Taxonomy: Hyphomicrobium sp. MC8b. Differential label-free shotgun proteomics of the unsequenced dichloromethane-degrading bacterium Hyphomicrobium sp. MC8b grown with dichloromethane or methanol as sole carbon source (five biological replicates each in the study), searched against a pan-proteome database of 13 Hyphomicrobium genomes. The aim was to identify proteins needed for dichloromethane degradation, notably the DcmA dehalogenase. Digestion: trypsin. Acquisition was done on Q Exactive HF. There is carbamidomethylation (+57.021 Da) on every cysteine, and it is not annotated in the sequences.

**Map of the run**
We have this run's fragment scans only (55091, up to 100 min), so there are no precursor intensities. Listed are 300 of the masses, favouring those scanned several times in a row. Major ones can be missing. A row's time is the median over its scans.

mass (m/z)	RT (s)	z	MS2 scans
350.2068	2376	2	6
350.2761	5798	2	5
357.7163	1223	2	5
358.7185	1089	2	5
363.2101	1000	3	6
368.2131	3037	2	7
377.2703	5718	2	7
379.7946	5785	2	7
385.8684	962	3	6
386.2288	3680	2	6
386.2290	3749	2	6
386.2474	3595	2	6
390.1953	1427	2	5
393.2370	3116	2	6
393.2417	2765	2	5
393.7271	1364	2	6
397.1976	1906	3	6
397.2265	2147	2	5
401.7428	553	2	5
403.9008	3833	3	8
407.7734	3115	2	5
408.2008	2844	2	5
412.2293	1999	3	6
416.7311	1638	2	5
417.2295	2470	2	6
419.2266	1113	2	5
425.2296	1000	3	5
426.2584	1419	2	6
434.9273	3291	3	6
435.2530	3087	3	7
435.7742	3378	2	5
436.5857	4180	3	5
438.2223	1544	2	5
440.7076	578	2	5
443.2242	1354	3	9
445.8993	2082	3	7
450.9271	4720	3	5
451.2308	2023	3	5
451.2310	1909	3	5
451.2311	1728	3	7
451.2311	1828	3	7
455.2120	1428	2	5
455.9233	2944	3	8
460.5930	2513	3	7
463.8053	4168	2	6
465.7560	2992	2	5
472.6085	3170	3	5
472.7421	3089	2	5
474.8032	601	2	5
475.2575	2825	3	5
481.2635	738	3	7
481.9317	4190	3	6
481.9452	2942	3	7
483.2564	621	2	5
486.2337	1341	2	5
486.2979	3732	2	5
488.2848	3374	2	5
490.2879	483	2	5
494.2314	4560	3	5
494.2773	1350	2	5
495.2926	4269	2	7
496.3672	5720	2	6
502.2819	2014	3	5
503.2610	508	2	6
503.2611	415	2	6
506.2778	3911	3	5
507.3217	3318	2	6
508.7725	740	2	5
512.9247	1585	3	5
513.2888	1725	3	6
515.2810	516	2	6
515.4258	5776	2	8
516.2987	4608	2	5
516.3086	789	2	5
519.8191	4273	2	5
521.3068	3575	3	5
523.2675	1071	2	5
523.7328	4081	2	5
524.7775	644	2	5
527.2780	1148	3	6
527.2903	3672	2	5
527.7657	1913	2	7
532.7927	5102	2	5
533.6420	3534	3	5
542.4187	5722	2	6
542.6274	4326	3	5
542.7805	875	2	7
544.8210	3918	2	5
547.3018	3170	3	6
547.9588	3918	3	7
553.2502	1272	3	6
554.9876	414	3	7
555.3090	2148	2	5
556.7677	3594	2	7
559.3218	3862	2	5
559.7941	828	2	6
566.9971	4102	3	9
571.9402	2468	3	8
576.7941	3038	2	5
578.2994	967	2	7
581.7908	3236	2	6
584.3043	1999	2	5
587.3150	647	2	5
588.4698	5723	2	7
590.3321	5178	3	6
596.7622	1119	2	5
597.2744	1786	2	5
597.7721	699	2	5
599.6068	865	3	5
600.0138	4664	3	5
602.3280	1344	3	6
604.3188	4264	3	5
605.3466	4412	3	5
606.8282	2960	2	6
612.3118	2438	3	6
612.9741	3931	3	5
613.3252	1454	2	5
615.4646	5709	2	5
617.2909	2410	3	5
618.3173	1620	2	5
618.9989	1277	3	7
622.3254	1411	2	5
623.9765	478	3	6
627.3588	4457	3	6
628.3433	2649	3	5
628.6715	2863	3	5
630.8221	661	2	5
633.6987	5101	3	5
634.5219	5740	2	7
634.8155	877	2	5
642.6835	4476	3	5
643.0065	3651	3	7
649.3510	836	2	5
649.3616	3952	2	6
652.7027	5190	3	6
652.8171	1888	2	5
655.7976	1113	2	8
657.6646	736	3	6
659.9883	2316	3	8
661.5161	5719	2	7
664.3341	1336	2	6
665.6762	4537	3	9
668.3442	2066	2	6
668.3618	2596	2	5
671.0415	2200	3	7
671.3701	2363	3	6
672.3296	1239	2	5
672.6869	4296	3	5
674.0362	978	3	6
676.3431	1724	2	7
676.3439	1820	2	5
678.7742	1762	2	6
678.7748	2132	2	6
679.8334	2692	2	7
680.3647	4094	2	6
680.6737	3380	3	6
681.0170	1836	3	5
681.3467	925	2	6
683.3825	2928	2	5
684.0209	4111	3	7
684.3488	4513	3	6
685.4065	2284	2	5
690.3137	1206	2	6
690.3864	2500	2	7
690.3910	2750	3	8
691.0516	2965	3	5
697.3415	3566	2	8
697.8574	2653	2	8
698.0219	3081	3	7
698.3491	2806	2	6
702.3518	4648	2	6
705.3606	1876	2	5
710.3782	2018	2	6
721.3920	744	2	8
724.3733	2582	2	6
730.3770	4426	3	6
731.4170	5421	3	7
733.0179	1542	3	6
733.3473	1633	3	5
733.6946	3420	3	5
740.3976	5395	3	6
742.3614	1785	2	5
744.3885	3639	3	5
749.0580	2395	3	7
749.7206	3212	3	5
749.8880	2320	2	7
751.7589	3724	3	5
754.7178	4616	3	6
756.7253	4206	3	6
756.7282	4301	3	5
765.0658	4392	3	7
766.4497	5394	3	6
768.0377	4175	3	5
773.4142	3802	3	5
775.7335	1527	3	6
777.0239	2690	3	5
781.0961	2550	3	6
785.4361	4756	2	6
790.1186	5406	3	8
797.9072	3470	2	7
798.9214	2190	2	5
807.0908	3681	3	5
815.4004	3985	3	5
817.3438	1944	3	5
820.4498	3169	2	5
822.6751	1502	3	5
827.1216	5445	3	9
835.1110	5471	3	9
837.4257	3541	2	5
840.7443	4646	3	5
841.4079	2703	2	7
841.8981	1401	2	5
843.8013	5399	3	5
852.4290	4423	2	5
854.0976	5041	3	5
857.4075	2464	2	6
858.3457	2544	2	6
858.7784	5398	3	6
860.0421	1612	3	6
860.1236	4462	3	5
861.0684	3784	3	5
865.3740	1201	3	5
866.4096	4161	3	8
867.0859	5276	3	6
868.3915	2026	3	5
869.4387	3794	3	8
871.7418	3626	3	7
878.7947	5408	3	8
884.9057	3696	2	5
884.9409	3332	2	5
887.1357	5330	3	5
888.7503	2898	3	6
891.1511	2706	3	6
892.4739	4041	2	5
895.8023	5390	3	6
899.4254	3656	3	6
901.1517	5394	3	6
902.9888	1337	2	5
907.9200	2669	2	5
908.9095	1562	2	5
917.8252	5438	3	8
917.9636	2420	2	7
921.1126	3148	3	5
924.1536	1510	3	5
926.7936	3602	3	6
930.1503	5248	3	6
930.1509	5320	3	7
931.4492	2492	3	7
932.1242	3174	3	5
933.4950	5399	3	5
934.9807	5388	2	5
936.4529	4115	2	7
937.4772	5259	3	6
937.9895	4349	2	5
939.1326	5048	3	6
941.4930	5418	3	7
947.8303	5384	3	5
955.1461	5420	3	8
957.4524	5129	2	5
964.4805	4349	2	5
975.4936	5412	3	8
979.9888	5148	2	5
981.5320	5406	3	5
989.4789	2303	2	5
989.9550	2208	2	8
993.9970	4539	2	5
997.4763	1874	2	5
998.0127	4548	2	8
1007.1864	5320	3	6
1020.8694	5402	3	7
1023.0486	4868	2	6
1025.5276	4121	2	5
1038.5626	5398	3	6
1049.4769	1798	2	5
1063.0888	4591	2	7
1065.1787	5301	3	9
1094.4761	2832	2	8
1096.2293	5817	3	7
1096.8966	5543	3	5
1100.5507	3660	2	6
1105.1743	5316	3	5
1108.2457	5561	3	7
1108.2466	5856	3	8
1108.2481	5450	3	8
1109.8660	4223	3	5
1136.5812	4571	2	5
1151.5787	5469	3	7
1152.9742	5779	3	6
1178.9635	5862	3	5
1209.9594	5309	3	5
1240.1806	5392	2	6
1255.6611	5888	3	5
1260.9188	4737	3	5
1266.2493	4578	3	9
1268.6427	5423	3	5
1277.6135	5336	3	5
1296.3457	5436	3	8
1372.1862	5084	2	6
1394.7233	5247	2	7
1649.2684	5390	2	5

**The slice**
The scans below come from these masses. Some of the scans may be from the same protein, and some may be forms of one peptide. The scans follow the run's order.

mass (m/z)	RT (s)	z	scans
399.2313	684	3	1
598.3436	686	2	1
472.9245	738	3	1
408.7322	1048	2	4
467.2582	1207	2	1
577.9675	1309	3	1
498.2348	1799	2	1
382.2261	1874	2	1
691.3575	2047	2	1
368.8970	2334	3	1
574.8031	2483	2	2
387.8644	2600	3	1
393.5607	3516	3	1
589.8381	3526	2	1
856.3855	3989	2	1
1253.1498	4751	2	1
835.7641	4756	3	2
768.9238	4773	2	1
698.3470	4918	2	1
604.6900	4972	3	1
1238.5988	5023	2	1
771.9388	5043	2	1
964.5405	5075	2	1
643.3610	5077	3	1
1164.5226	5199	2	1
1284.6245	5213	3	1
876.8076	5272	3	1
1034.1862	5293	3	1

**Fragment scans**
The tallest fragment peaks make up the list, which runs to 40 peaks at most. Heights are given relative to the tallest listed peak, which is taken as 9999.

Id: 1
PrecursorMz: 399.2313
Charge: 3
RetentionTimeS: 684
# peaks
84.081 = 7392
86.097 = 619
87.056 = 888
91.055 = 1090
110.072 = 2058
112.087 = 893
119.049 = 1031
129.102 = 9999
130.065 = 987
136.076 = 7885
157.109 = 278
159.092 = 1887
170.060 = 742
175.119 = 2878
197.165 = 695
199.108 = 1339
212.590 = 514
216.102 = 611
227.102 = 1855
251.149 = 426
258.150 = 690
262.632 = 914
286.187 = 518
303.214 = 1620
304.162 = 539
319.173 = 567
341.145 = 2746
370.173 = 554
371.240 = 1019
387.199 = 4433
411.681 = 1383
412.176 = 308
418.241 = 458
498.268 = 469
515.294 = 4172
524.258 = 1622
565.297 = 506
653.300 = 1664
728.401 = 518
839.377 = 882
Best candidate: KIPENVPDRK - high, 90%
Ions assigned: 84.081 -> immonium K-NH3 | 86.097 -> immonium L/I | 87.056 -> immonium N | 112.087 -> immonium R-NH3 | 129.102 -> y1-H2O | 258.150 -> y4²⁺ | 286.187 -> y2-NH3 | 303.214 -> y2 | 418.241 -> y3 | 498.268 -> y4-NH3 | 515.294 -> y4 | 565.297 -> b5-NH3 | 728.401 -> y6

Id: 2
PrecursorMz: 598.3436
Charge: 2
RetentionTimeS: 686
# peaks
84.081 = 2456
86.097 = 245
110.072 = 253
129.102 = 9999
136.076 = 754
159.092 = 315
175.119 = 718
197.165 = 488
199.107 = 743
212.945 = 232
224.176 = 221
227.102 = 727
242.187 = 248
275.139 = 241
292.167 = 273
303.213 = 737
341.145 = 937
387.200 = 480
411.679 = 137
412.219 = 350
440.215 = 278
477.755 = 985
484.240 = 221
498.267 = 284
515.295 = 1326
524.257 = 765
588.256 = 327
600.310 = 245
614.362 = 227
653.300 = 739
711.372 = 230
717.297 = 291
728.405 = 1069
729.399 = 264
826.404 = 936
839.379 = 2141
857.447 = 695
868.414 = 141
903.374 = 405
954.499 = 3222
Same neutral mass as scan 1, at another charge and at about the same time. Recurring here: that scan's y2, y4 and y6.
Best candidate: KIPENVPDRK - very high, 99%
Ions assigned: 84.081 -> immonium K-NH3 | 86.097 -> immonium L/I | 129.102 -> y1-H2O | 224.176 -> b2-H2O | 242.187 -> b2 | 303.213 -> y2 | 341.145 -> int. PEN | 440.215 -> int. PENV | 477.755 -> y8²⁺ | 498.267 -> y4-NH3 | 515.295 -> y4 | 614.362 -> y5 | 711.372 -> y6-NH3 | 728.405 -> y6 | 857.447 -> y7 | 954.499 -> y8

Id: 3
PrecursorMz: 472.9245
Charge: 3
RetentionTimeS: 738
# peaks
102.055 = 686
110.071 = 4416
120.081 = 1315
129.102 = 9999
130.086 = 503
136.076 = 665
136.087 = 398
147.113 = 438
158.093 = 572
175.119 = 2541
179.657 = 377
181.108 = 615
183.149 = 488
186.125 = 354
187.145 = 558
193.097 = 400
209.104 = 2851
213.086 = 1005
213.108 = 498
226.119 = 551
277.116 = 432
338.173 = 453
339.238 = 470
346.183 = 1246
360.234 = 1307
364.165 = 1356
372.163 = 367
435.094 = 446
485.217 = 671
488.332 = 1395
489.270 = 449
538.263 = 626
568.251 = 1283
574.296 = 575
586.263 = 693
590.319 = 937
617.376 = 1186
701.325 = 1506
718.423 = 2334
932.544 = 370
Best candidate: HAFETLTEGKRK - very high, 99%
Ions assigned: 102.055 -> immonium E | 110.071 -> immonium H | 120.081 -> immonium F | 129.102 -> y1-H2O | 130.086 -> y1-NH3 | 147.113 -> y1 | 181.108 -> a2 | 209.104 -> b2 | 485.217 -> b4 | 488.332 -> y4 | 568.251 -> b5-H2O | 586.263 -> b5 | 617.376 -> y5 | 718.423 -> y6 | 932.544 -> y8

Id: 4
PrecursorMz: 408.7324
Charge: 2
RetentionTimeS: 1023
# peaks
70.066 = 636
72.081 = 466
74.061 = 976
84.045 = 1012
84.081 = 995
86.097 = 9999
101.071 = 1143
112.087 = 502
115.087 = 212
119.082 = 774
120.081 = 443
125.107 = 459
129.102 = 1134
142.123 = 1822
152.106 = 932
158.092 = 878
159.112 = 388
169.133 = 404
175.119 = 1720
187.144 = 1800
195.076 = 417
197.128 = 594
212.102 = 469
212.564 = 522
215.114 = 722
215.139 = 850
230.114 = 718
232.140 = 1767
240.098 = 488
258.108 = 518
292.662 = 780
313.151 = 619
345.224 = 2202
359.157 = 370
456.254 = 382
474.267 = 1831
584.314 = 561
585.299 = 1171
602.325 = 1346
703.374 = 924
Best candidate: LTQEIGR - very high, 99%
Ions assigned: 74.061 -> immonium T | 84.045 -> immonium E-H2O | 86.097 -> immonium L/I | 101.071 -> immonium Q | 112.087 -> immonium R-NH3 | 158.092 -> y1-NH3 | 175.119 -> y1 | 187.144 -> a2 | 197.128 -> b2-H2O | 212.102 -> int. TQ-H2O | 215.114 -> y2-NH3 | 215.139 -> b2 | 230.114 -> int. TQ | 232.140 -> y2 | 240.098 -> int. QE-H2O | 258.108 -> int. QE | 292.662 -> y5-H2O²⁺ | 345.224 -> y3 | 359.157 -> int. TQE | 456.254 -> y4-H2O | 474.267 -> y4 | 584.314 -> y5-H2O | 585.299 -> y5-NH3 | 602.325 -> y5 | 703.374 -> y6

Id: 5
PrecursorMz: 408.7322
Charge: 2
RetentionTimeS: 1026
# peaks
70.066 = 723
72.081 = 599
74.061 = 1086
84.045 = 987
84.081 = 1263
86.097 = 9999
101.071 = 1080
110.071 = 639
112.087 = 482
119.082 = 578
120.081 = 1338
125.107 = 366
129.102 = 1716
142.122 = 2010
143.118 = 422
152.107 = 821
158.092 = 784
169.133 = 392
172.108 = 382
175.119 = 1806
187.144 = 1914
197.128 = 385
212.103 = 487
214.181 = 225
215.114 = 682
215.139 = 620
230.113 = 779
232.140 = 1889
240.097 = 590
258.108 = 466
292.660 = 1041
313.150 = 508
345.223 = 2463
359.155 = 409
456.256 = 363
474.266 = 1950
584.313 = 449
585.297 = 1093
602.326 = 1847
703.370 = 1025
The same precursor as scan 4 and at about the same time. Recurring here: scan 4's b2, y1, y2, y3, y4, y5 and y6.
Best candidate: LTQEIGR - very high, 99%
Ions assigned: 74.061 -> immonium T | 84.045 -> immonium E-H2O | 86.097 -> immonium L/I | 101.071 -> immonium Q | 112.087 -> immonium R-NH3 | 158.092 -> y1-NH3 | 175.119 -> y1 | 187.144 -> a2 | 197.128 -> b2-H2O | 212.103 -> int. TQ-H2O | 215.114 -> y2-NH3 | 215.139 -> b2 | 230.113 -> int. TQ | 232.140 -> y2 | 240.097 -> int. QE-H2O | 258.108 -> int. QE | 292.660 -> y5-H2O²⁺ | 345.223 -> y3 | 359.155 -> int. TQE | 456.256 -> y4-H2O | 474.266 -> y4 | 584.313 -> y5-H2O | 585.297 -> y5-NH3 | 602.326 -> y5 | 703.370 -> y6

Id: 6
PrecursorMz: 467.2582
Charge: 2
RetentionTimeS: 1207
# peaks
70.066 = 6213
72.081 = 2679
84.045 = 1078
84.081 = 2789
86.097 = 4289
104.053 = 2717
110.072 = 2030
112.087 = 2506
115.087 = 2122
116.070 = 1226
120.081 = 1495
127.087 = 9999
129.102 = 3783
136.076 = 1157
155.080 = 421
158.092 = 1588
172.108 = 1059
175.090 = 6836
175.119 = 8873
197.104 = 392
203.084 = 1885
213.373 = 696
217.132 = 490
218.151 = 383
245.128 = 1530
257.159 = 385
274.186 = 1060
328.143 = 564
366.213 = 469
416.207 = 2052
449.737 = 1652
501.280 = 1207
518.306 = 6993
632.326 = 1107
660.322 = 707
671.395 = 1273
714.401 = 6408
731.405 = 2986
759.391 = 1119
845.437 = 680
Best candidate: AMGRPFVR - high, 95%
Ions assigned: 70.066 -> immonium P | 72.081 -> immonium V | 104.053 -> immonium M | 112.087 -> immonium R-NH3 | 120.081 -> immonium F | 158.092 -> y1-NH3 | 175.090 -> a2 | 175.119 -> y1 | 203.084 -> b2 | 217.132 -> int. PF-CO | 245.128 -> int. PF | 257.159 -> y2-NH3 | 274.186 -> y2 | 366.213 -> y6²⁺ | 416.207 -> b4 | 501.280 -> y4-NH3 | 518.306 -> y4 | 660.322 -> b6 | 714.401 -> y6-NH3 | 759.391 -> b7 | 845.437 -> y7-NH3

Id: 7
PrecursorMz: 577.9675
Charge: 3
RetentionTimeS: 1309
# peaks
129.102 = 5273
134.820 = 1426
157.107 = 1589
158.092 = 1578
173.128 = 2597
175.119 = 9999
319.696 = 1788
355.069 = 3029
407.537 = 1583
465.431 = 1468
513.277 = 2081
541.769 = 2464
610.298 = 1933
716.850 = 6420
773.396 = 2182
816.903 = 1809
Best candidate: VSLGGVHDEAEIRGHR - high, 90%
Ions assigned: 157.107 -> y1-H2O | 158.092 -> y1-NH3 | 175.119 -> y1 | 319.696 -> y5²⁺ | 541.769 -> y9²⁺ | 610.298 -> y10²⁺ | 716.850 -> y13²⁺ | 773.396 -> y14²⁺

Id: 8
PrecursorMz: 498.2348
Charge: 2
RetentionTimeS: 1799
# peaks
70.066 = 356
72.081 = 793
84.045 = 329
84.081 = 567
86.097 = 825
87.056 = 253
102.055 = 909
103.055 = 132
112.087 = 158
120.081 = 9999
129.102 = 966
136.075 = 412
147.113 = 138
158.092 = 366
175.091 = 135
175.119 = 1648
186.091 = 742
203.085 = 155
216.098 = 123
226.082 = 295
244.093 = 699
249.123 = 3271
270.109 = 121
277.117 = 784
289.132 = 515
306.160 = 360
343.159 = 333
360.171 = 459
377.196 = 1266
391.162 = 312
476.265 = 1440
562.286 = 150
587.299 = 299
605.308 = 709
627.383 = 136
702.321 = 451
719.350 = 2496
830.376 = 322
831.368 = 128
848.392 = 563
Best candidate: FENEVAMR - very high, 99%
Ions assigned: 72.081 -> immonium V | 84.045 -> immonium E-H2O | 87.056 -> immonium N | 102.055 -> immonium E | 112.087 -> immonium R-NH3 | 120.081 -> immonium F | 158.092 -> y1-NH3 | 175.091 -> int. AM-CO | 175.119 -> y1 | 203.085 -> int. AM | 216.098 -> int. EN-CO | 226.082 -> int. EN-H2O | 244.093 -> int. EN | 249.123 -> a2 | 277.117 -> b2 | 289.132 -> y2-NH3 | 306.160 -> y2 | 343.159 -> int. NEV | 360.171 -> y3-NH3 | 377.196 -> y3 | 391.162 -> b3 | 476.265 -> y4 | 587.299 -> y5-H2O | 605.308 -> y5 | 702.321 -> y6-NH3 | 719.350 -> y6 | 830.376 -> y7-H2O | 831.368 -> y7-NH3 | 848.392 -> y7

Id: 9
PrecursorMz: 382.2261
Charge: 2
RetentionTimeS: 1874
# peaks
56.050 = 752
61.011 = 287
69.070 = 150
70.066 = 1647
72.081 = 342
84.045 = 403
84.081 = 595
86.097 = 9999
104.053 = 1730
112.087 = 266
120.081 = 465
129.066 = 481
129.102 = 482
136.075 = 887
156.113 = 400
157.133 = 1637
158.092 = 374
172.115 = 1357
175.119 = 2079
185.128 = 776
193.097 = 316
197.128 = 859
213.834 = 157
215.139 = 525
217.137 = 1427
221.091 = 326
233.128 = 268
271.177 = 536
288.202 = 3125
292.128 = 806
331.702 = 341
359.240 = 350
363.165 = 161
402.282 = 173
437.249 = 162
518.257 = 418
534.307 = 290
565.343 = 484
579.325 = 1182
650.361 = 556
Best candidate: LAGYAIR - very high, 98%
Ions assigned: 86.097 -> immonium L/I | 112.087 -> immonium R-NH3 | 129.066 -> int. AG | 136.075 -> immonium Y | 157.133 -> a2 | 158.092 -> y1-NH3 | 175.119 -> y1 | 185.128 -> b2 | 193.097 -> int. GY-CO | 221.091 -> int. GY | 271.177 -> y2-NH3 | 288.202 -> y2 | 292.128 -> int. AGY | 359.240 -> y3 | 363.165 -> int. AGYA | 579.325 -> y5 | 650.361 -> y6

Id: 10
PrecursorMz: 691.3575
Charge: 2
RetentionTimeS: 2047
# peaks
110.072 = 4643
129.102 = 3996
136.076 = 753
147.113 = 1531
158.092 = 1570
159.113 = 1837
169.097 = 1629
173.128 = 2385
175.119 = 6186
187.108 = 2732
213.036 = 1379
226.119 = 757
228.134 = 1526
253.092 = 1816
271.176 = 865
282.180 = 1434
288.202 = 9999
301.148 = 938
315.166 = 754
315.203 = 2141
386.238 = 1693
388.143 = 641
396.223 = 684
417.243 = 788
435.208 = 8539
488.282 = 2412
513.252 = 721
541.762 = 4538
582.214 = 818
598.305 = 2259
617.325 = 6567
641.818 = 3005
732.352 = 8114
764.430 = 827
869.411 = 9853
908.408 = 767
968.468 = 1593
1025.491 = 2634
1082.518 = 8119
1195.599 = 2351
Relative to scan 7, the neutral mass is about 350.18 Da lighter. Shared peaks include scan 7's y1. Moved by the same mass, divided by the ion's charge: that scan's y10²⁺ to 435.208 (y7²⁺ here), y13²⁺ to 541.762 (y10²⁺ here), y14²⁺ to 598.305 (y11²⁺ here).
Best candidate: VSLGGVHDEAEIR - very high, 99%
Ions assigned: 110.072 -> immonium H | 158.092 -> y1-NH3 | 159.113 -> a2 | 169.097 -> b2-H2O | 175.119 -> y1 | 187.108 -> b2 | 228.134 -> int. LGG | 253.092 -> int. HD | 271.176 -> y2-NH3 | 282.180 -> b3-H2O | 288.202 -> y2 | 315.166 -> int. SLGG | 396.223 -> b5-H2O | 417.243 -> y3 | 435.208 -> y7²⁺ | 488.282 -> y4 | 513.252 -> y9²⁺ | 541.762 -> y10²⁺ | 598.305 -> y11²⁺ | 617.325 -> y5 | 641.818 -> y12²⁺ | 732.352 -> y6 | 869.411 -> y7 | 968.468 -> y8 | 1025.491 -> y9 | 1082.518 -> y10 | 1195.599 -> y11

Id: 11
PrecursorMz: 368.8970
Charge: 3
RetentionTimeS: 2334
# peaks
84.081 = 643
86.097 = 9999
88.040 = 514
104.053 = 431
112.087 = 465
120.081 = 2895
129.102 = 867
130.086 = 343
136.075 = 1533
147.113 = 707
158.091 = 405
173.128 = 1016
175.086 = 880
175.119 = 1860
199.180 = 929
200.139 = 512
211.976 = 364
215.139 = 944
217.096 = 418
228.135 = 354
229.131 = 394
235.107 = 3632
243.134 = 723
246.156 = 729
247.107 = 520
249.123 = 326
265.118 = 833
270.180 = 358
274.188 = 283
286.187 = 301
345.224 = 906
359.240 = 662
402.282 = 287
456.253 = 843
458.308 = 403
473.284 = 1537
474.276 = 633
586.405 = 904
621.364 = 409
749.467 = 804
Best candidate: IIEYLAVRK - high, 95%
Ions assigned: 84.081 -> immonium K-NH3 | 86.097 -> immonium L/I | 112.087 -> immonium R-NH3 | 129.102 -> y1-H2O | 130.086 -> y1-NH3 | 136.075 -> immonium Y | 147.113 -> y1 | 199.180 -> a2 | 286.187 -> y2-NH3 | 402.282 -> y3 | 586.405 -> y5 | 749.467 -> y6

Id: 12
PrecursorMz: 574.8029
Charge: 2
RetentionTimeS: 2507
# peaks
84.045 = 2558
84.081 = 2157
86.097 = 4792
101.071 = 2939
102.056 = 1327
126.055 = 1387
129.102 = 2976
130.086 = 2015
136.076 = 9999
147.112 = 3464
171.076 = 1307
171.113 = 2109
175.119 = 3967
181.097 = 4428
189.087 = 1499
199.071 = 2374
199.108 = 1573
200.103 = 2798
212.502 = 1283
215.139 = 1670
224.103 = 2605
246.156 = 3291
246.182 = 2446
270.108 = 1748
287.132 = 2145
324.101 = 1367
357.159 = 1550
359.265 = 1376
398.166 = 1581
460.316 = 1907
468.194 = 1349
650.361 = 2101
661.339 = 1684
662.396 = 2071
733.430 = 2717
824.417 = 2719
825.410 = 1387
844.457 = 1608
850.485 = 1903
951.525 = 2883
Best candidate: ESAQAAMTLVK - very high, 99%
Ions assigned: 84.045 -> immonium E-H2O | 84.081 -> immonium K-NH3 | 86.097 -> immonium L/I | 101.071 -> immonium Q | 102.056 -> a1 | 129.102 -> y1-H2O | 130.086 -> y1-NH3 | 147.112 -> y1 | 189.087 -> a2 | 199.071 -> b2-H2O | 246.182 -> y2 | 270.108 -> b3-H2O | 359.265 -> y3 | 398.166 -> b4-H2O | 460.316 -> y4 | 662.396 -> y6 | 733.430 -> y7 | 844.457 -> y8-NH3

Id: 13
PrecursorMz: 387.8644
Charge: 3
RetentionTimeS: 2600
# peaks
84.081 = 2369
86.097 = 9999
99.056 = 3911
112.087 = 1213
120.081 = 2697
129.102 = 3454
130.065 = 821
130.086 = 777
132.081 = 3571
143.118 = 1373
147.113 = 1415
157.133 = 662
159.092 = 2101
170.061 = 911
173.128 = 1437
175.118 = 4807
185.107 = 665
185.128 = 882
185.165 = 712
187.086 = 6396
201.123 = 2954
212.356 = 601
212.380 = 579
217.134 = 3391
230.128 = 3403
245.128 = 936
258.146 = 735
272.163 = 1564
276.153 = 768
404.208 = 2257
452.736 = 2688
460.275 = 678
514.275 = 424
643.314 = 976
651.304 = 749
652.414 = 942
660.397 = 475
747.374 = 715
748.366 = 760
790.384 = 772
Best candidate: AWPFEEARR - high, 90%
Ions assigned: 112.087 -> immonium R-NH3 | 120.081 -> immonium F | 159.092 -> immonium W | 175.118 -> y1 | 230.128 -> a2 | 404.208 -> y6²⁺ | 452.736 -> y7²⁺ | 514.275 -> y4-NH3 | 643.314 -> y5-NH3 | 790.384 -> y6-NH3

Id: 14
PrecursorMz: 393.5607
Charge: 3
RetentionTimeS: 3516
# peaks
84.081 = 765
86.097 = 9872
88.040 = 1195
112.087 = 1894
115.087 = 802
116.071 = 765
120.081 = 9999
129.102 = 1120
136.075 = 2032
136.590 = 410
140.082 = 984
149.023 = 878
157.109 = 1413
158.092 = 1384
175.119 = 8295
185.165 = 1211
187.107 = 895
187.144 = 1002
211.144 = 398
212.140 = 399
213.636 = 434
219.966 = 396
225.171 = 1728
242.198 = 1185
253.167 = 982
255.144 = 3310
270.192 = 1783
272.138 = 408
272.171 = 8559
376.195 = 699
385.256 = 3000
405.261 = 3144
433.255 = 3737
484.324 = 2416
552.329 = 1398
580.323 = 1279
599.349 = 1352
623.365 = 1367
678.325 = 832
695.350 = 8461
Best candidate: RLYFDVIPR - very high, 99%
Ions assigned: 86.097 -> immonium L/I | 88.040 -> immonium D | 112.087 -> immonium R-NH3 | 120.081 -> immonium F | 136.075 -> immonium Y | 136.590 -> y2²⁺ | 157.109 -> y1-H2O | 158.092 -> y1-NH3 | 175.119 -> y1 | 211.144 -> int. IP | 242.198 -> a2 | 253.167 -> b2-NH3 | 255.144 -> y2-NH3 | 270.192 -> b2 | 272.171 -> y2 | 385.256 -> y3 | 405.261 -> a3 | 433.255 -> b3 | 484.324 -> y4 | 552.329 -> a4 | 580.323 -> b4 | 599.349 -> y5 | 678.325 -> b5-NH3 | 695.350 -> b5

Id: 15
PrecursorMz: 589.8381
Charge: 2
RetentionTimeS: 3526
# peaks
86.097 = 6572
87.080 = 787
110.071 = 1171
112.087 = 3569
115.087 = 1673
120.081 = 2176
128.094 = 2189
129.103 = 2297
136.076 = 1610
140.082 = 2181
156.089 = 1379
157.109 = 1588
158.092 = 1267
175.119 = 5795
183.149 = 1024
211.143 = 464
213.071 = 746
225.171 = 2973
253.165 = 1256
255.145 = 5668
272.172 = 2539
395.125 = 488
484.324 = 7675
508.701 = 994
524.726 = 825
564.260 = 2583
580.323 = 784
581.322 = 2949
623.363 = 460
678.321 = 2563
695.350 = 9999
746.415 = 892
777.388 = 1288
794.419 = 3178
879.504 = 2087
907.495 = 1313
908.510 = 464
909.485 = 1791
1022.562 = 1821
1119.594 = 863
The same neutral mass as scan 14, in a different charge state and at about the same time. Recurring here: scan 14's b4, b5, y1, y2 and y4.
Best candidate: RLYFDVIPR - very high, 99%
Ions assigned: 86.097 -> immonium L/I | 112.087 -> immonium R-NH3 | 120.081 -> immonium F | 136.076 -> immonium Y | 157.109 -> y1-H2O | 158.092 -> y1-NH3 | 175.119 -> y1 | 183.149 -> int. IP-CO | 211.143 -> int. IP | 253.165 -> b2-NH3 | 255.145 -> y2-NH3 | 272.172 -> y2 | 484.324 -> y4 | 580.323 -> b4 | 581.322 -> precursor-NH3²⁺ | 678.321 -> b5-NH3 | 695.350 -> b5 | 746.415 -> y6 | 777.388 -> b6-NH3 | 794.419 -> b6 | 879.504 -> a7 | 907.495 -> b7 | 909.485 -> y7 | 1022.562 -> y8

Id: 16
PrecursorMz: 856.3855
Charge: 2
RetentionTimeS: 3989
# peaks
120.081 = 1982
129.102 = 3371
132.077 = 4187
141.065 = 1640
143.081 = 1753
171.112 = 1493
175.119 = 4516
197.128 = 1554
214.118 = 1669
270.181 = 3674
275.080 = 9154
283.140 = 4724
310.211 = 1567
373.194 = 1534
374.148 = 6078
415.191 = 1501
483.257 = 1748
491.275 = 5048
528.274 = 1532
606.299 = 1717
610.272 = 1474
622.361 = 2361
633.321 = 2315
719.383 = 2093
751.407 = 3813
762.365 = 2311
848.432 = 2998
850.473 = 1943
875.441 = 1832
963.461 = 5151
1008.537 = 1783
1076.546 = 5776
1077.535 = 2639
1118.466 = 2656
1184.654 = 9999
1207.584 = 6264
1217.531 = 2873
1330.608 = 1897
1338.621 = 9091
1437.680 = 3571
Best candidate: NCVMMLDEIDKMGR - very high, 99%
Ions assigned: 175.119 -> y1 | 275.080 -> b2 | 374.148 -> b3 | 491.275 -> y4 | 606.299 -> y5 | 719.383 -> y6 | 848.432 -> y7 | 963.461 -> y8 | 1076.546 -> y9 | 1207.584 -> y10 | 1338.621 -> y11 | 1437.680 -> y12
Likely co-fragmented peptide: AAASNIPVLIEGESGVGK (2+, m/z 856.46): 143.081 -> b2 | 214.118 -> b3 | 415.191 -> b5 | 528.274 -> b6 | 633.321 -> y7 | 762.365 -> y8 | 875.441 -> y9 | 1184.654 -> y12

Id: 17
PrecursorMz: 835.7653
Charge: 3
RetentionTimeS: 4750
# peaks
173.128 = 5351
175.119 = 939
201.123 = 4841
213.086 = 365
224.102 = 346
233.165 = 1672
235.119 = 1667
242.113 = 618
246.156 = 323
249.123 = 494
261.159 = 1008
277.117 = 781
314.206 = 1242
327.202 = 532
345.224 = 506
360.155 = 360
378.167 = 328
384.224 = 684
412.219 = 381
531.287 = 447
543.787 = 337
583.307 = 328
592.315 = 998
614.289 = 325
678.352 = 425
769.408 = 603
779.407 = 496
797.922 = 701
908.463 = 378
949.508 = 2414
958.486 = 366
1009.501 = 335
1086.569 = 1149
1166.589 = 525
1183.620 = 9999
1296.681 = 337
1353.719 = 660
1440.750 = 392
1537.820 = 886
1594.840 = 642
Best candidate: TVLFETGYGPSGLPHIGTFGEVAR - very high, 99%
Ions assigned: 173.128 -> a2 | 175.119 -> y1 | 201.123 -> b2 | 224.102 -> int. GPS-H2O | 233.165 -> int. LF-CO | 235.119 -> int. PH | 242.113 -> int. GPS | 246.156 -> y2 | 249.123 -> int. TF | 261.159 -> int. LF | 277.117 -> int. FE | 314.206 -> b3 | 345.224 -> y3 | 360.155 -> int. FET-H2O | 378.167 -> int. FET | 531.287 -> y5 | 543.787 -> y10²⁺ | 583.307 -> y11-H2O²⁺ | 592.315 -> y11²⁺ | 678.352 -> y6 | 769.408 -> y15²⁺ | 779.407 -> y7 | 797.922 -> y16²⁺ | 949.508 -> y9 | 958.486 -> y19²⁺ | 1086.569 -> y10 | 1166.589 -> y11-NH3 | 1183.620 -> y11 | 1353.719 -> y13 | 1440.750 -> y14 | 1537.820 -> y15 | 1594.840 -> y16

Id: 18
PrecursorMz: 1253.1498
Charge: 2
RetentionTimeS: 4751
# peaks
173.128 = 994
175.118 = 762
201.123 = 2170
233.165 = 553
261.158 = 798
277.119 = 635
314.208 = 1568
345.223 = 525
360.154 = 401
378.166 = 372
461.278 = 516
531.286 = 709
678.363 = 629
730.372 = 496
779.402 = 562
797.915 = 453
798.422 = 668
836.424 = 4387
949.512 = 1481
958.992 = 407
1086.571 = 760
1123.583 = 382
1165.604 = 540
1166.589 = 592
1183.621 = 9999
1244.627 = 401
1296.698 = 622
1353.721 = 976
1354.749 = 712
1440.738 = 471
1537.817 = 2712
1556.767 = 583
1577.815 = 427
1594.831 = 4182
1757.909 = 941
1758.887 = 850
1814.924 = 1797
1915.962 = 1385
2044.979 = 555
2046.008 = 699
Same neutral mass as scan 17, in a different charge state and at about the same time. Recurring here: that scan's y9, y10, y11, y13, y14, y15, y16 and y16²⁺.
Best candidate: TVLFETGYGPSGLPHIGTFGEVAR - high, 90%
Ions assigned: 173.128 -> a2 | 175.118 -> y1 | 201.123 -> b2 | 233.165 -> int. LF-CO | 261.158 -> int. LF | 277.119 -> int. FE | 314.208 -> b3 | 345.223 -> y3 | 360.154 -> int. FET-H2O | 378.166 -> int. FET | 461.278 -> b4 | 531.286 -> y5 | 678.363 -> y6 | 730.372 -> b7-H2O | 779.402 -> y7 | 797.915 -> y16²⁺ | 798.422 -> y16²⁺ iso1 | 836.424 -> y8 | 949.512 -> y9 | 1086.571 -> y10 | 1165.604 -> y11-H2O | 1166.589 -> y11-NH3 | 1183.621 -> y11 | 1244.627 -> precursor-NH3²⁺ | 1296.698 -> y12 | 1353.721 -> y13 | 1440.738 -> y14 | 1537.817 -> y15 | 1556.767 -> b15 | 1577.815 -> y16-NH3 | 1594.831 -> y16 | 1757.909 -> y17 | 1814.924 -> y18 | 1915.962 -> y19 | 2044.979 -> y20

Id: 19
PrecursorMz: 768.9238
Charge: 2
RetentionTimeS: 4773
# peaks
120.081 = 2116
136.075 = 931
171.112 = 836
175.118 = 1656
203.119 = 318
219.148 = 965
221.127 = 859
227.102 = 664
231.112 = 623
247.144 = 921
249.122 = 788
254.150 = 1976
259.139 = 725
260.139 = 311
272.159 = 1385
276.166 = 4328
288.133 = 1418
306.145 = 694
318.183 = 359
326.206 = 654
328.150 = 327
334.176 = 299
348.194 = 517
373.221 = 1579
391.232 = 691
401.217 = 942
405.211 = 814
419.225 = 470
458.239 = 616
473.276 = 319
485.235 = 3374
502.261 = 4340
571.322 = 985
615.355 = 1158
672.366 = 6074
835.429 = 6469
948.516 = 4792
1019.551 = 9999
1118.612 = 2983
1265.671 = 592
Best candidate: LGTFVALYGIPETR - very high, 99%
Ions assigned: 120.081 -> immonium F | 136.075 -> immonium Y | 171.112 -> b2 | 175.118 -> y1 | 219.148 -> int. FV-CO | 221.127 -> int. TF-CO | 227.102 -> int. PE | 231.112 -> int. TF-H2O | 247.144 -> int. FV | 249.122 -> int. TF | 254.150 -> b3-H2O | 259.139 -> y2-NH3 | 272.159 -> b3 | 276.166 -> y2 | 288.133 -> int. GTF-H2O | 306.145 -> int. GTF | 318.183 -> int. FVA | 328.150 -> int. PET | 334.176 -> int. LYG | 348.194 -> int. TFV | 391.232 -> a4 | 401.217 -> b4-H2O | 405.211 -> y3 | 419.225 -> b4 | 485.235 -> y4-NH3 | 502.261 -> y4 | 571.322 -> b6-H2O | 672.366 -> y6 | 835.429 -> y7 | 948.516 -> y8 | 1019.551 -> y9 | 1118.612 -> y10

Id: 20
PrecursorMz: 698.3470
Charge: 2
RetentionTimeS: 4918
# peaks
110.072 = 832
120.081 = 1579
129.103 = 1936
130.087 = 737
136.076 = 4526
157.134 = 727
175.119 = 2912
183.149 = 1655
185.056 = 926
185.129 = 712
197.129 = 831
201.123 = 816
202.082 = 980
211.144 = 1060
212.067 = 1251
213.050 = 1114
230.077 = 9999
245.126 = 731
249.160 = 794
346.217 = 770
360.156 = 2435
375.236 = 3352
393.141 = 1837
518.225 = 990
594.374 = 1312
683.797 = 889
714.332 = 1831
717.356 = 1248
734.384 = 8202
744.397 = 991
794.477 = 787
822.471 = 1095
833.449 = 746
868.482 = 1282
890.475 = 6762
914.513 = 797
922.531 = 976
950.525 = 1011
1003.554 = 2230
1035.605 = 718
Best candidate: DNYLGVPFDLSR - very high, 99%
Ions assigned: 120.081 -> immonium F | 136.076 -> immonium Y | 175.119 -> y1 | 197.129 -> int. VP | 201.123 -> int. LS | 202.082 -> a2 | 212.067 -> b2-H2O | 213.050 -> b2-NH3 | 230.077 -> b2 | 245.126 -> y2-NH3 | 360.156 -> int. PFD | 375.236 -> y3 | 393.141 -> b3 | 717.356 -> y6-NH3 | 734.384 -> y6 | 833.449 -> y7 | 890.475 -> y8 | 1003.554 -> y9

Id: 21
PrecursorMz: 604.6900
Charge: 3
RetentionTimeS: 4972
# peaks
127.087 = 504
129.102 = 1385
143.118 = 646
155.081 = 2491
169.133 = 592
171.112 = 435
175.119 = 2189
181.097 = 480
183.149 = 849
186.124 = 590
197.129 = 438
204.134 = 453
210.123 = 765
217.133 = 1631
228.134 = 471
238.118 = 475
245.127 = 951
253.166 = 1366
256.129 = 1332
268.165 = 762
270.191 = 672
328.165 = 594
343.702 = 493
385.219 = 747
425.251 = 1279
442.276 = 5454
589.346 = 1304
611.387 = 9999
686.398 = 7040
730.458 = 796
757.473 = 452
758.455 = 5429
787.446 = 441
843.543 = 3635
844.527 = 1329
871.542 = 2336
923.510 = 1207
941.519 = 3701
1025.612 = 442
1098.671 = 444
Best candidate: IRILDFIPGTPFPVAR - very high, 99%
Ions assigned: 127.087 -> b2-NH3²⁺ | 143.118 -> int. VA-CO | 155.081 -> int. PG | 169.133 -> int. PV-CO | 171.112 -> int. VA | 175.119 -> y1 | 197.129 -> int. PV | 217.133 -> int. PF-CO | 238.118 -> int. PGT-H2O | 245.127 -> int. PF | 253.166 -> b2-NH3 | 256.129 -> int. PGT | 268.165 -> int. IPG | 270.191 -> b2 | 343.702 -> y6²⁺ | 385.219 -> y7-H2O²⁺ | 425.251 -> y4-NH3 | 442.276 -> y4 | 589.346 -> y5 | 611.387 -> b5 | 686.398 -> y6 | 730.458 -> a6 | 758.455 -> b6 | 787.446 -> y7 | 843.543 -> a7 | 871.542 -> b7 | 923.510 -> y9-H2O | 941.519 -> y9 | 1025.612 -> b9

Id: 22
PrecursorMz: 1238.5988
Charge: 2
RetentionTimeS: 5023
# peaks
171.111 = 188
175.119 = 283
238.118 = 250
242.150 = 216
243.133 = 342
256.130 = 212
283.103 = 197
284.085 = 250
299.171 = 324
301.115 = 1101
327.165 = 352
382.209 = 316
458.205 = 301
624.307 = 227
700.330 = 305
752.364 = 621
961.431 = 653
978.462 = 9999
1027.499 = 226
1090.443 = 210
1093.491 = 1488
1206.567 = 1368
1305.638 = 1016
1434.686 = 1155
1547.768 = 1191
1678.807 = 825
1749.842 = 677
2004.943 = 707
Best candidate: GIQGDPSAAMLEVLDPEQNSTFR as its M+1 isotope - very high, 99%
Ions assigned: 171.111 -> b2 | 175.119 -> y1 | 238.118 -> int. PSA-H2O | 242.150 -> int. IQ | 243.133 -> int. LE | 256.130 -> int. PSA | 299.171 -> b3 | 301.115 -> int. QGD | 327.165 -> int. PSAA | 458.205 -> int. PSAAM | 624.307 -> y5 | 752.364 -> y6 | 961.431 -> y8-NH3 | 978.462 -> y8 | 1093.491 -> y9 | 1206.567 -> y10 | 1305.638 -> y11 | 1434.686 -> y12 | 1547.768 -> y13 | 1678.807 -> y14 | 1749.842 -> y15 | 2004.943 -> y18

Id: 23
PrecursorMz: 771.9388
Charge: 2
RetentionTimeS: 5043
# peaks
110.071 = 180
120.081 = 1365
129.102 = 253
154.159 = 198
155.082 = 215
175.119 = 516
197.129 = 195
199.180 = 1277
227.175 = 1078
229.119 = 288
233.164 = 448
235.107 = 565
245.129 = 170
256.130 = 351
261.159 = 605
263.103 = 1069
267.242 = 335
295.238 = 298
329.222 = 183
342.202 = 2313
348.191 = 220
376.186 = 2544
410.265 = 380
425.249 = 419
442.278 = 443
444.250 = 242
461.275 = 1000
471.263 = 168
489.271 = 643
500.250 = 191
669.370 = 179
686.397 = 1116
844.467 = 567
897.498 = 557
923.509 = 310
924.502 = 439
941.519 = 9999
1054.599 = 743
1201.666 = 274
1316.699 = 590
Against scan 21, the neutral mass is about 269.19 Da lighter. Shared peaks include scan 21's y1, y4, y6 and y9. Shifted by that mass: scan 21's b5 to 342.202 (b3 here), b6 to 489.271 (b4 here).
Best candidate: ILDFIPGTPFPVAR - very high, 99%
Ions assigned: 120.081 -> immonium F | 155.082 -> int. PG | 175.119 -> y1 | 197.129 -> int. PV | 199.180 -> a2 | 227.175 -> b2 | 229.119 -> int. LD | 233.164 -> int. FI-CO | 235.107 -> int. DF-CO | 245.129 -> int. PF | 256.130 -> int. PGT | 261.159 -> int. FI | 263.103 -> int. DF | 342.202 -> b3 | 376.186 -> int. LDF | 425.249 -> y4-NH3 | 442.278 -> y4 | 461.275 -> a4 | 471.263 -> y9²⁺ | 489.271 -> b4 | 500.250 -> int. PGTPF | 669.370 -> y6-NH3 | 686.397 -> y6 | 844.467 -> y8 | 923.509 -> y9-H2O | 924.502 -> y9-NH3 | 941.519 -> y9 | 1054.599 -> y10 | 1201.666 -> y11 | 1316.699 -> y12

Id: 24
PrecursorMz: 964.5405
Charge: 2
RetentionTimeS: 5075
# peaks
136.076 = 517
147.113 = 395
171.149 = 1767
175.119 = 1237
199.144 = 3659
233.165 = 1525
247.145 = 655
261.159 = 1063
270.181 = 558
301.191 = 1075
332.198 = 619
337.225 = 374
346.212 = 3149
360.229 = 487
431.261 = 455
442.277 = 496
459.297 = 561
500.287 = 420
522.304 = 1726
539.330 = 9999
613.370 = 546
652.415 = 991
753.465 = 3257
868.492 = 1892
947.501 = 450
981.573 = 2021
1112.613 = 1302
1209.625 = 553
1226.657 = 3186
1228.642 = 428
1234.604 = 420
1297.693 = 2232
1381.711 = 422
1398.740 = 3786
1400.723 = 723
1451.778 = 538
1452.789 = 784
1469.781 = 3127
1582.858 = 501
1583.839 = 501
Best candidate: VVFIATANMLDTIPGPLR - very high, 99%
Ions assigned: 171.149 -> a2 | 175.119 -> y1 | 199.144 -> b2 | 233.165 -> int. FI-CO | 247.145 -> int. VF | 261.159 -> int. FI | 332.198 -> int. FIA | 346.212 -> b3 | 360.229 -> int. VFI | 442.277 -> y4 | 459.297 -> b4 | 522.304 -> y5-NH3 | 539.330 -> y5 | 613.370 -> b6-H2O | 652.415 -> y6 | 753.465 -> y7 | 868.492 -> y8 | 947.501 -> b9 | 981.573 -> y9 | 1112.613 -> y10 | 1209.625 -> y11-NH3 | 1226.657 -> y11 | 1297.693 -> y12 | 1381.711 -> y13-NH3 | 1398.740 -> y13 | 1451.778 -> y14-H2O | 1452.789 -> y14-H2O iso1 | 1469.781 -> y14 | 1582.858 -> y15

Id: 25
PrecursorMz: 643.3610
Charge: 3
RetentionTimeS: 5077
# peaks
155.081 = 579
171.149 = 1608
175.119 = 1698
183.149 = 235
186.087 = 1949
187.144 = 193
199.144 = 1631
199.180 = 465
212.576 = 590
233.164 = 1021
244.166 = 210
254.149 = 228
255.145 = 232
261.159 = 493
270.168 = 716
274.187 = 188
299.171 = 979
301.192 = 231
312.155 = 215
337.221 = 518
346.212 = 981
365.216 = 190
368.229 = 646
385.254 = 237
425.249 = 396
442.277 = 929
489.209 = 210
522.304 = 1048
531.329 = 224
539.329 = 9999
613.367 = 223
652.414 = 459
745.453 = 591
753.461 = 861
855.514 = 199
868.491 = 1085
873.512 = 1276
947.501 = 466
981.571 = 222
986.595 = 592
Same neutral mass as scan 24, at another charge and at about the same time. The peaks in common include that scan's b9, y1, y4, y5, y6, y7, y8 and y9.
Best candidate: VVFIATANMLDTIPGPLR - very high, 99%
Ions assigned: 155.081 -> int. PG | 171.149 -> a2 | 175.119 -> y1 | 186.087 -> int. AN | 199.144 -> b2 | 233.164 -> int. FI-CO | 261.159 -> int. FI | 270.168 -> y5²⁺ | 346.212 -> b3 | 365.216 -> int. IPGP | 368.229 -> y3-NH3 | 385.254 -> y3 | 425.249 -> y4-NH3 | 442.277 -> y4 | 522.304 -> y5-NH3 | 539.329 -> y5 | 613.367 -> b6-H2O | 652.414 -> y6 | 753.461 -> y7 | 868.491 -> y8 | 947.501 -> b9 | 981.571 -> y9

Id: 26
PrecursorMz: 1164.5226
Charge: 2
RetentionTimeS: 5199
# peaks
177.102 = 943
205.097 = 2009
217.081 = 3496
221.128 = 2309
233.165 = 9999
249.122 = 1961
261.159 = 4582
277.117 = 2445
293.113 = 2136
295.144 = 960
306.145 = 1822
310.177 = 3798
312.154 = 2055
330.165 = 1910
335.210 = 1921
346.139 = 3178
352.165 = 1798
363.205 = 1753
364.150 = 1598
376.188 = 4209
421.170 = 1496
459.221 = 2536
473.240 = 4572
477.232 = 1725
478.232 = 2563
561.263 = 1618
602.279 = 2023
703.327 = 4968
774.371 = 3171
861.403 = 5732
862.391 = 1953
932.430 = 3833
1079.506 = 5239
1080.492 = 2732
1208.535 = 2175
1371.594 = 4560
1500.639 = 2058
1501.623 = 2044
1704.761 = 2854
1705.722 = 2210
Best candidate: unidentified

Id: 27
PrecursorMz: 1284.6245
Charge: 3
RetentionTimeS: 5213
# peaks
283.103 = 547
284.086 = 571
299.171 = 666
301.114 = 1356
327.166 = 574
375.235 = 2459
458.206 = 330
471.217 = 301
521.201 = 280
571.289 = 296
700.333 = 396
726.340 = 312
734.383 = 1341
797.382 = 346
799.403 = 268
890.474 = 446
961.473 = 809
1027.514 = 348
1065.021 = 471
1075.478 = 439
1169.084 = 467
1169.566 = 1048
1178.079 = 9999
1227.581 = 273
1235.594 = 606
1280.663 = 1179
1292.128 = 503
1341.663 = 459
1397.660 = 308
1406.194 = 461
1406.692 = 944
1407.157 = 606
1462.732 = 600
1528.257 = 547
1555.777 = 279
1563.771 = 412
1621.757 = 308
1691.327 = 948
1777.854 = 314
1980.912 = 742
Compared with scan 20, this peptide measures about 2456.17 Da heavier. Shared peaks include scan 20's y3, y6 and y8.
Best candidate: GIQGDPSAAMLEVLDPEQNSTFRDNYLGVPFDLSR - high, 90%
Ions assigned: 299.171 -> b3 | 301.114 -> int. QGD | 327.166 -> int. PSAA | 375.235 -> y3 | 458.206 -> int. PSAAM | 471.217 -> b5 | 571.289 -> int. PSAAML | 726.340 -> b8 | 734.383 -> y6 | 797.382 -> b9 | 890.474 -> y8 | 1065.021 -> y18²⁺ | 1169.084 -> y20-H2O²⁺ | 1169.566 -> y20-NH3²⁺ | 1178.079 -> y20²⁺ | 1235.594 -> y21²⁺ | 1280.663 -> y11 | 1292.128 -> y22²⁺ | 1341.663 -> y23²⁺ | 1397.660 -> y24-NH3²⁺ | 1406.194 -> y24²⁺ | 1406.692 -> y24²⁺ iso1 | 1462.732 -> y25²⁺ | 1528.257 -> y26²⁺ | 1563.771 -> y27²⁺ | 1691.327 -> y30²⁺

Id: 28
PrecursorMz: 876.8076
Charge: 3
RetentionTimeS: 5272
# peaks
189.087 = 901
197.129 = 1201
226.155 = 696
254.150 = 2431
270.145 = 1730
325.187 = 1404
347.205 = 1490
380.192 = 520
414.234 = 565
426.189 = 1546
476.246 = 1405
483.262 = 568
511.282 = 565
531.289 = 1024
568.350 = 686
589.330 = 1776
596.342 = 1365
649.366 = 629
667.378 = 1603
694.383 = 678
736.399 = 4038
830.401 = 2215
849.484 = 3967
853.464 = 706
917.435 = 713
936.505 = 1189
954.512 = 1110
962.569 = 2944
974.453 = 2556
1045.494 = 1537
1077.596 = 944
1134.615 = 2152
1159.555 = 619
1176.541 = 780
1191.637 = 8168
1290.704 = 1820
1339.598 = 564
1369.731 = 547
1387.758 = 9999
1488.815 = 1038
Best candidate: TSVPGVATGLAWTPVGGDILFIEATR - very high, 99%
Ions assigned: 189.087 -> b2 | 197.129 -> int. VP | 254.150 -> int. VPG | 270.145 -> b3-H2O | 325.187 -> int. PGVA | 347.205 -> y3 | 476.246 -> y4 | 589.330 -> y5 | 694.383 -> y13²⁺ | 736.399 -> y6 | 849.484 -> y7 | 962.569 -> y8 | 1077.596 -> y9 | 1134.615 -> y10 | 1191.637 -> y11 | 1290.704 -> y12 | 1387.758 -> y13 | 1488.815 -> y14

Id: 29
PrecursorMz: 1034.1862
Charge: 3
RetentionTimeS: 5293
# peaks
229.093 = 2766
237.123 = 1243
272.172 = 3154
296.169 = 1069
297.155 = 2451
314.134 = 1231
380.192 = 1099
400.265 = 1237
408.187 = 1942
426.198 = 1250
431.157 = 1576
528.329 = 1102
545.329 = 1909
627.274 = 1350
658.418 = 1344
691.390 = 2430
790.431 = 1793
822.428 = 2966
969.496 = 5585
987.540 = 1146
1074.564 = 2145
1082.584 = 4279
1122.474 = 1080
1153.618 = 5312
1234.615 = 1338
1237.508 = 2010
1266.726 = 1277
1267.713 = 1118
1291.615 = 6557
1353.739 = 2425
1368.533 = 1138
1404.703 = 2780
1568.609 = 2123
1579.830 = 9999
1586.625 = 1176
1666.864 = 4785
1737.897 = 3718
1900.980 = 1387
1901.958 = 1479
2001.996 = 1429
Best candidate: GNGLTIDEWLTYASPESLALFMYQKPR - very high, 99%
Ions assigned: 229.093 -> b3 | 272.172 -> y2 | 314.134 -> int. SPE | 400.265 -> y3 | 426.198 -> b5-NH3 | 431.157 -> int. DEW | 528.329 -> y4 | 691.390 -> y5 | 790.431 -> y13²⁺ | 822.428 -> y6 | 969.496 -> y7 | 1082.584 -> y8 | 1153.618 -> y9 | 1353.739 -> y11 | 1579.830 -> y13 | 1666.864 -> y14 | 1737.897 -> y15 | 1900.980 -> y16 | 2001.996 -> y17

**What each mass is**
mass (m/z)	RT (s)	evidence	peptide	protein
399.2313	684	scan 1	KIPENVPDRK	lysS
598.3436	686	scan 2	KIPENVPDRK	lysS
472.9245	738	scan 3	HAFETLTEGKRK	lysS
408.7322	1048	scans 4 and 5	LTQEIGR	lon
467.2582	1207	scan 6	AMGRPFVR	lon
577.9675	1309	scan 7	VSLGGVHDEAEIRGHR	lon
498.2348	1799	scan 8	FENEVAMR	lon
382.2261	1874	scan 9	LAGYAIR	lysS
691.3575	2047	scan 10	VSLGGVHDEAEIR	lon
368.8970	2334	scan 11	IIEYLAVRK	a variant or close relative of lon
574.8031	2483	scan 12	ESAQAAMTLVK	lon
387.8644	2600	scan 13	AWPFEEARR	lysS
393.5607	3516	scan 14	RLYFDVIPR	lysS
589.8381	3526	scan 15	RLYFDVIPR	lysS
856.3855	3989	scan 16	NCVMMLDEIDKMGR	lon
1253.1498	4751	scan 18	TVLFETGYGPSGLPHIGTFGEVAR	lysS
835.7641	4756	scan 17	TVLFETGYGPSGLPHIGTFGEVAR	lysS
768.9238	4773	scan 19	LGTFVALYGIPETR	lysS
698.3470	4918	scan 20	DNYLGVPFDLSR	a variant or close relative of lon
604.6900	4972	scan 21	IRILDFIPGTPFPVAR	lon
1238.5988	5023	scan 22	GIQGDPSAAMLEVLDPEQNSTFR as its M+1 isotope	a variant or close relative of lon
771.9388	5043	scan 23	ILDFIPGTPFPVAR	lon
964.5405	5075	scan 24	VVFIATANMLDTIPGPLR	lon
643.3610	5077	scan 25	VVFIATANMLDTIPGPLR	lon
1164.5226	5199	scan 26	unlabelled	-
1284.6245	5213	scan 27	GIQGDPSAAMLEVLDPEQNSTFRDNYLGVPFDLSR	a variant or close relative of lon
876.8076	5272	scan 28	TSVPGVATGLAWTPVGGDILFIEATR	lon
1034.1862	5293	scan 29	GNGLTIDEWLTYASPESLALFMYQKPR	lysS

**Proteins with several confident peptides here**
- Scans 1, 2, 3, 9, 13, 14, 15, 17, 18, 19 and 29: 8 peptides of Lysine--tRNA ligase (lysS, A0A1I7MXR0, Hyphomicrobium facile). These scans cover residues 19-27, 42-65, 71-82, 97-106, 306-332, 336-344, 426-432 and 523-536 of its 550 residues.
- Scans 4, 5, 6, 7, 8, 10, 11, 12, 16, 20, 21, 22, 23, 24, 25, 27 and 28: 15 peptides of Lon protease (lon, N0B9R5, Hyphomicrobium denitrificans) or of its close relatives.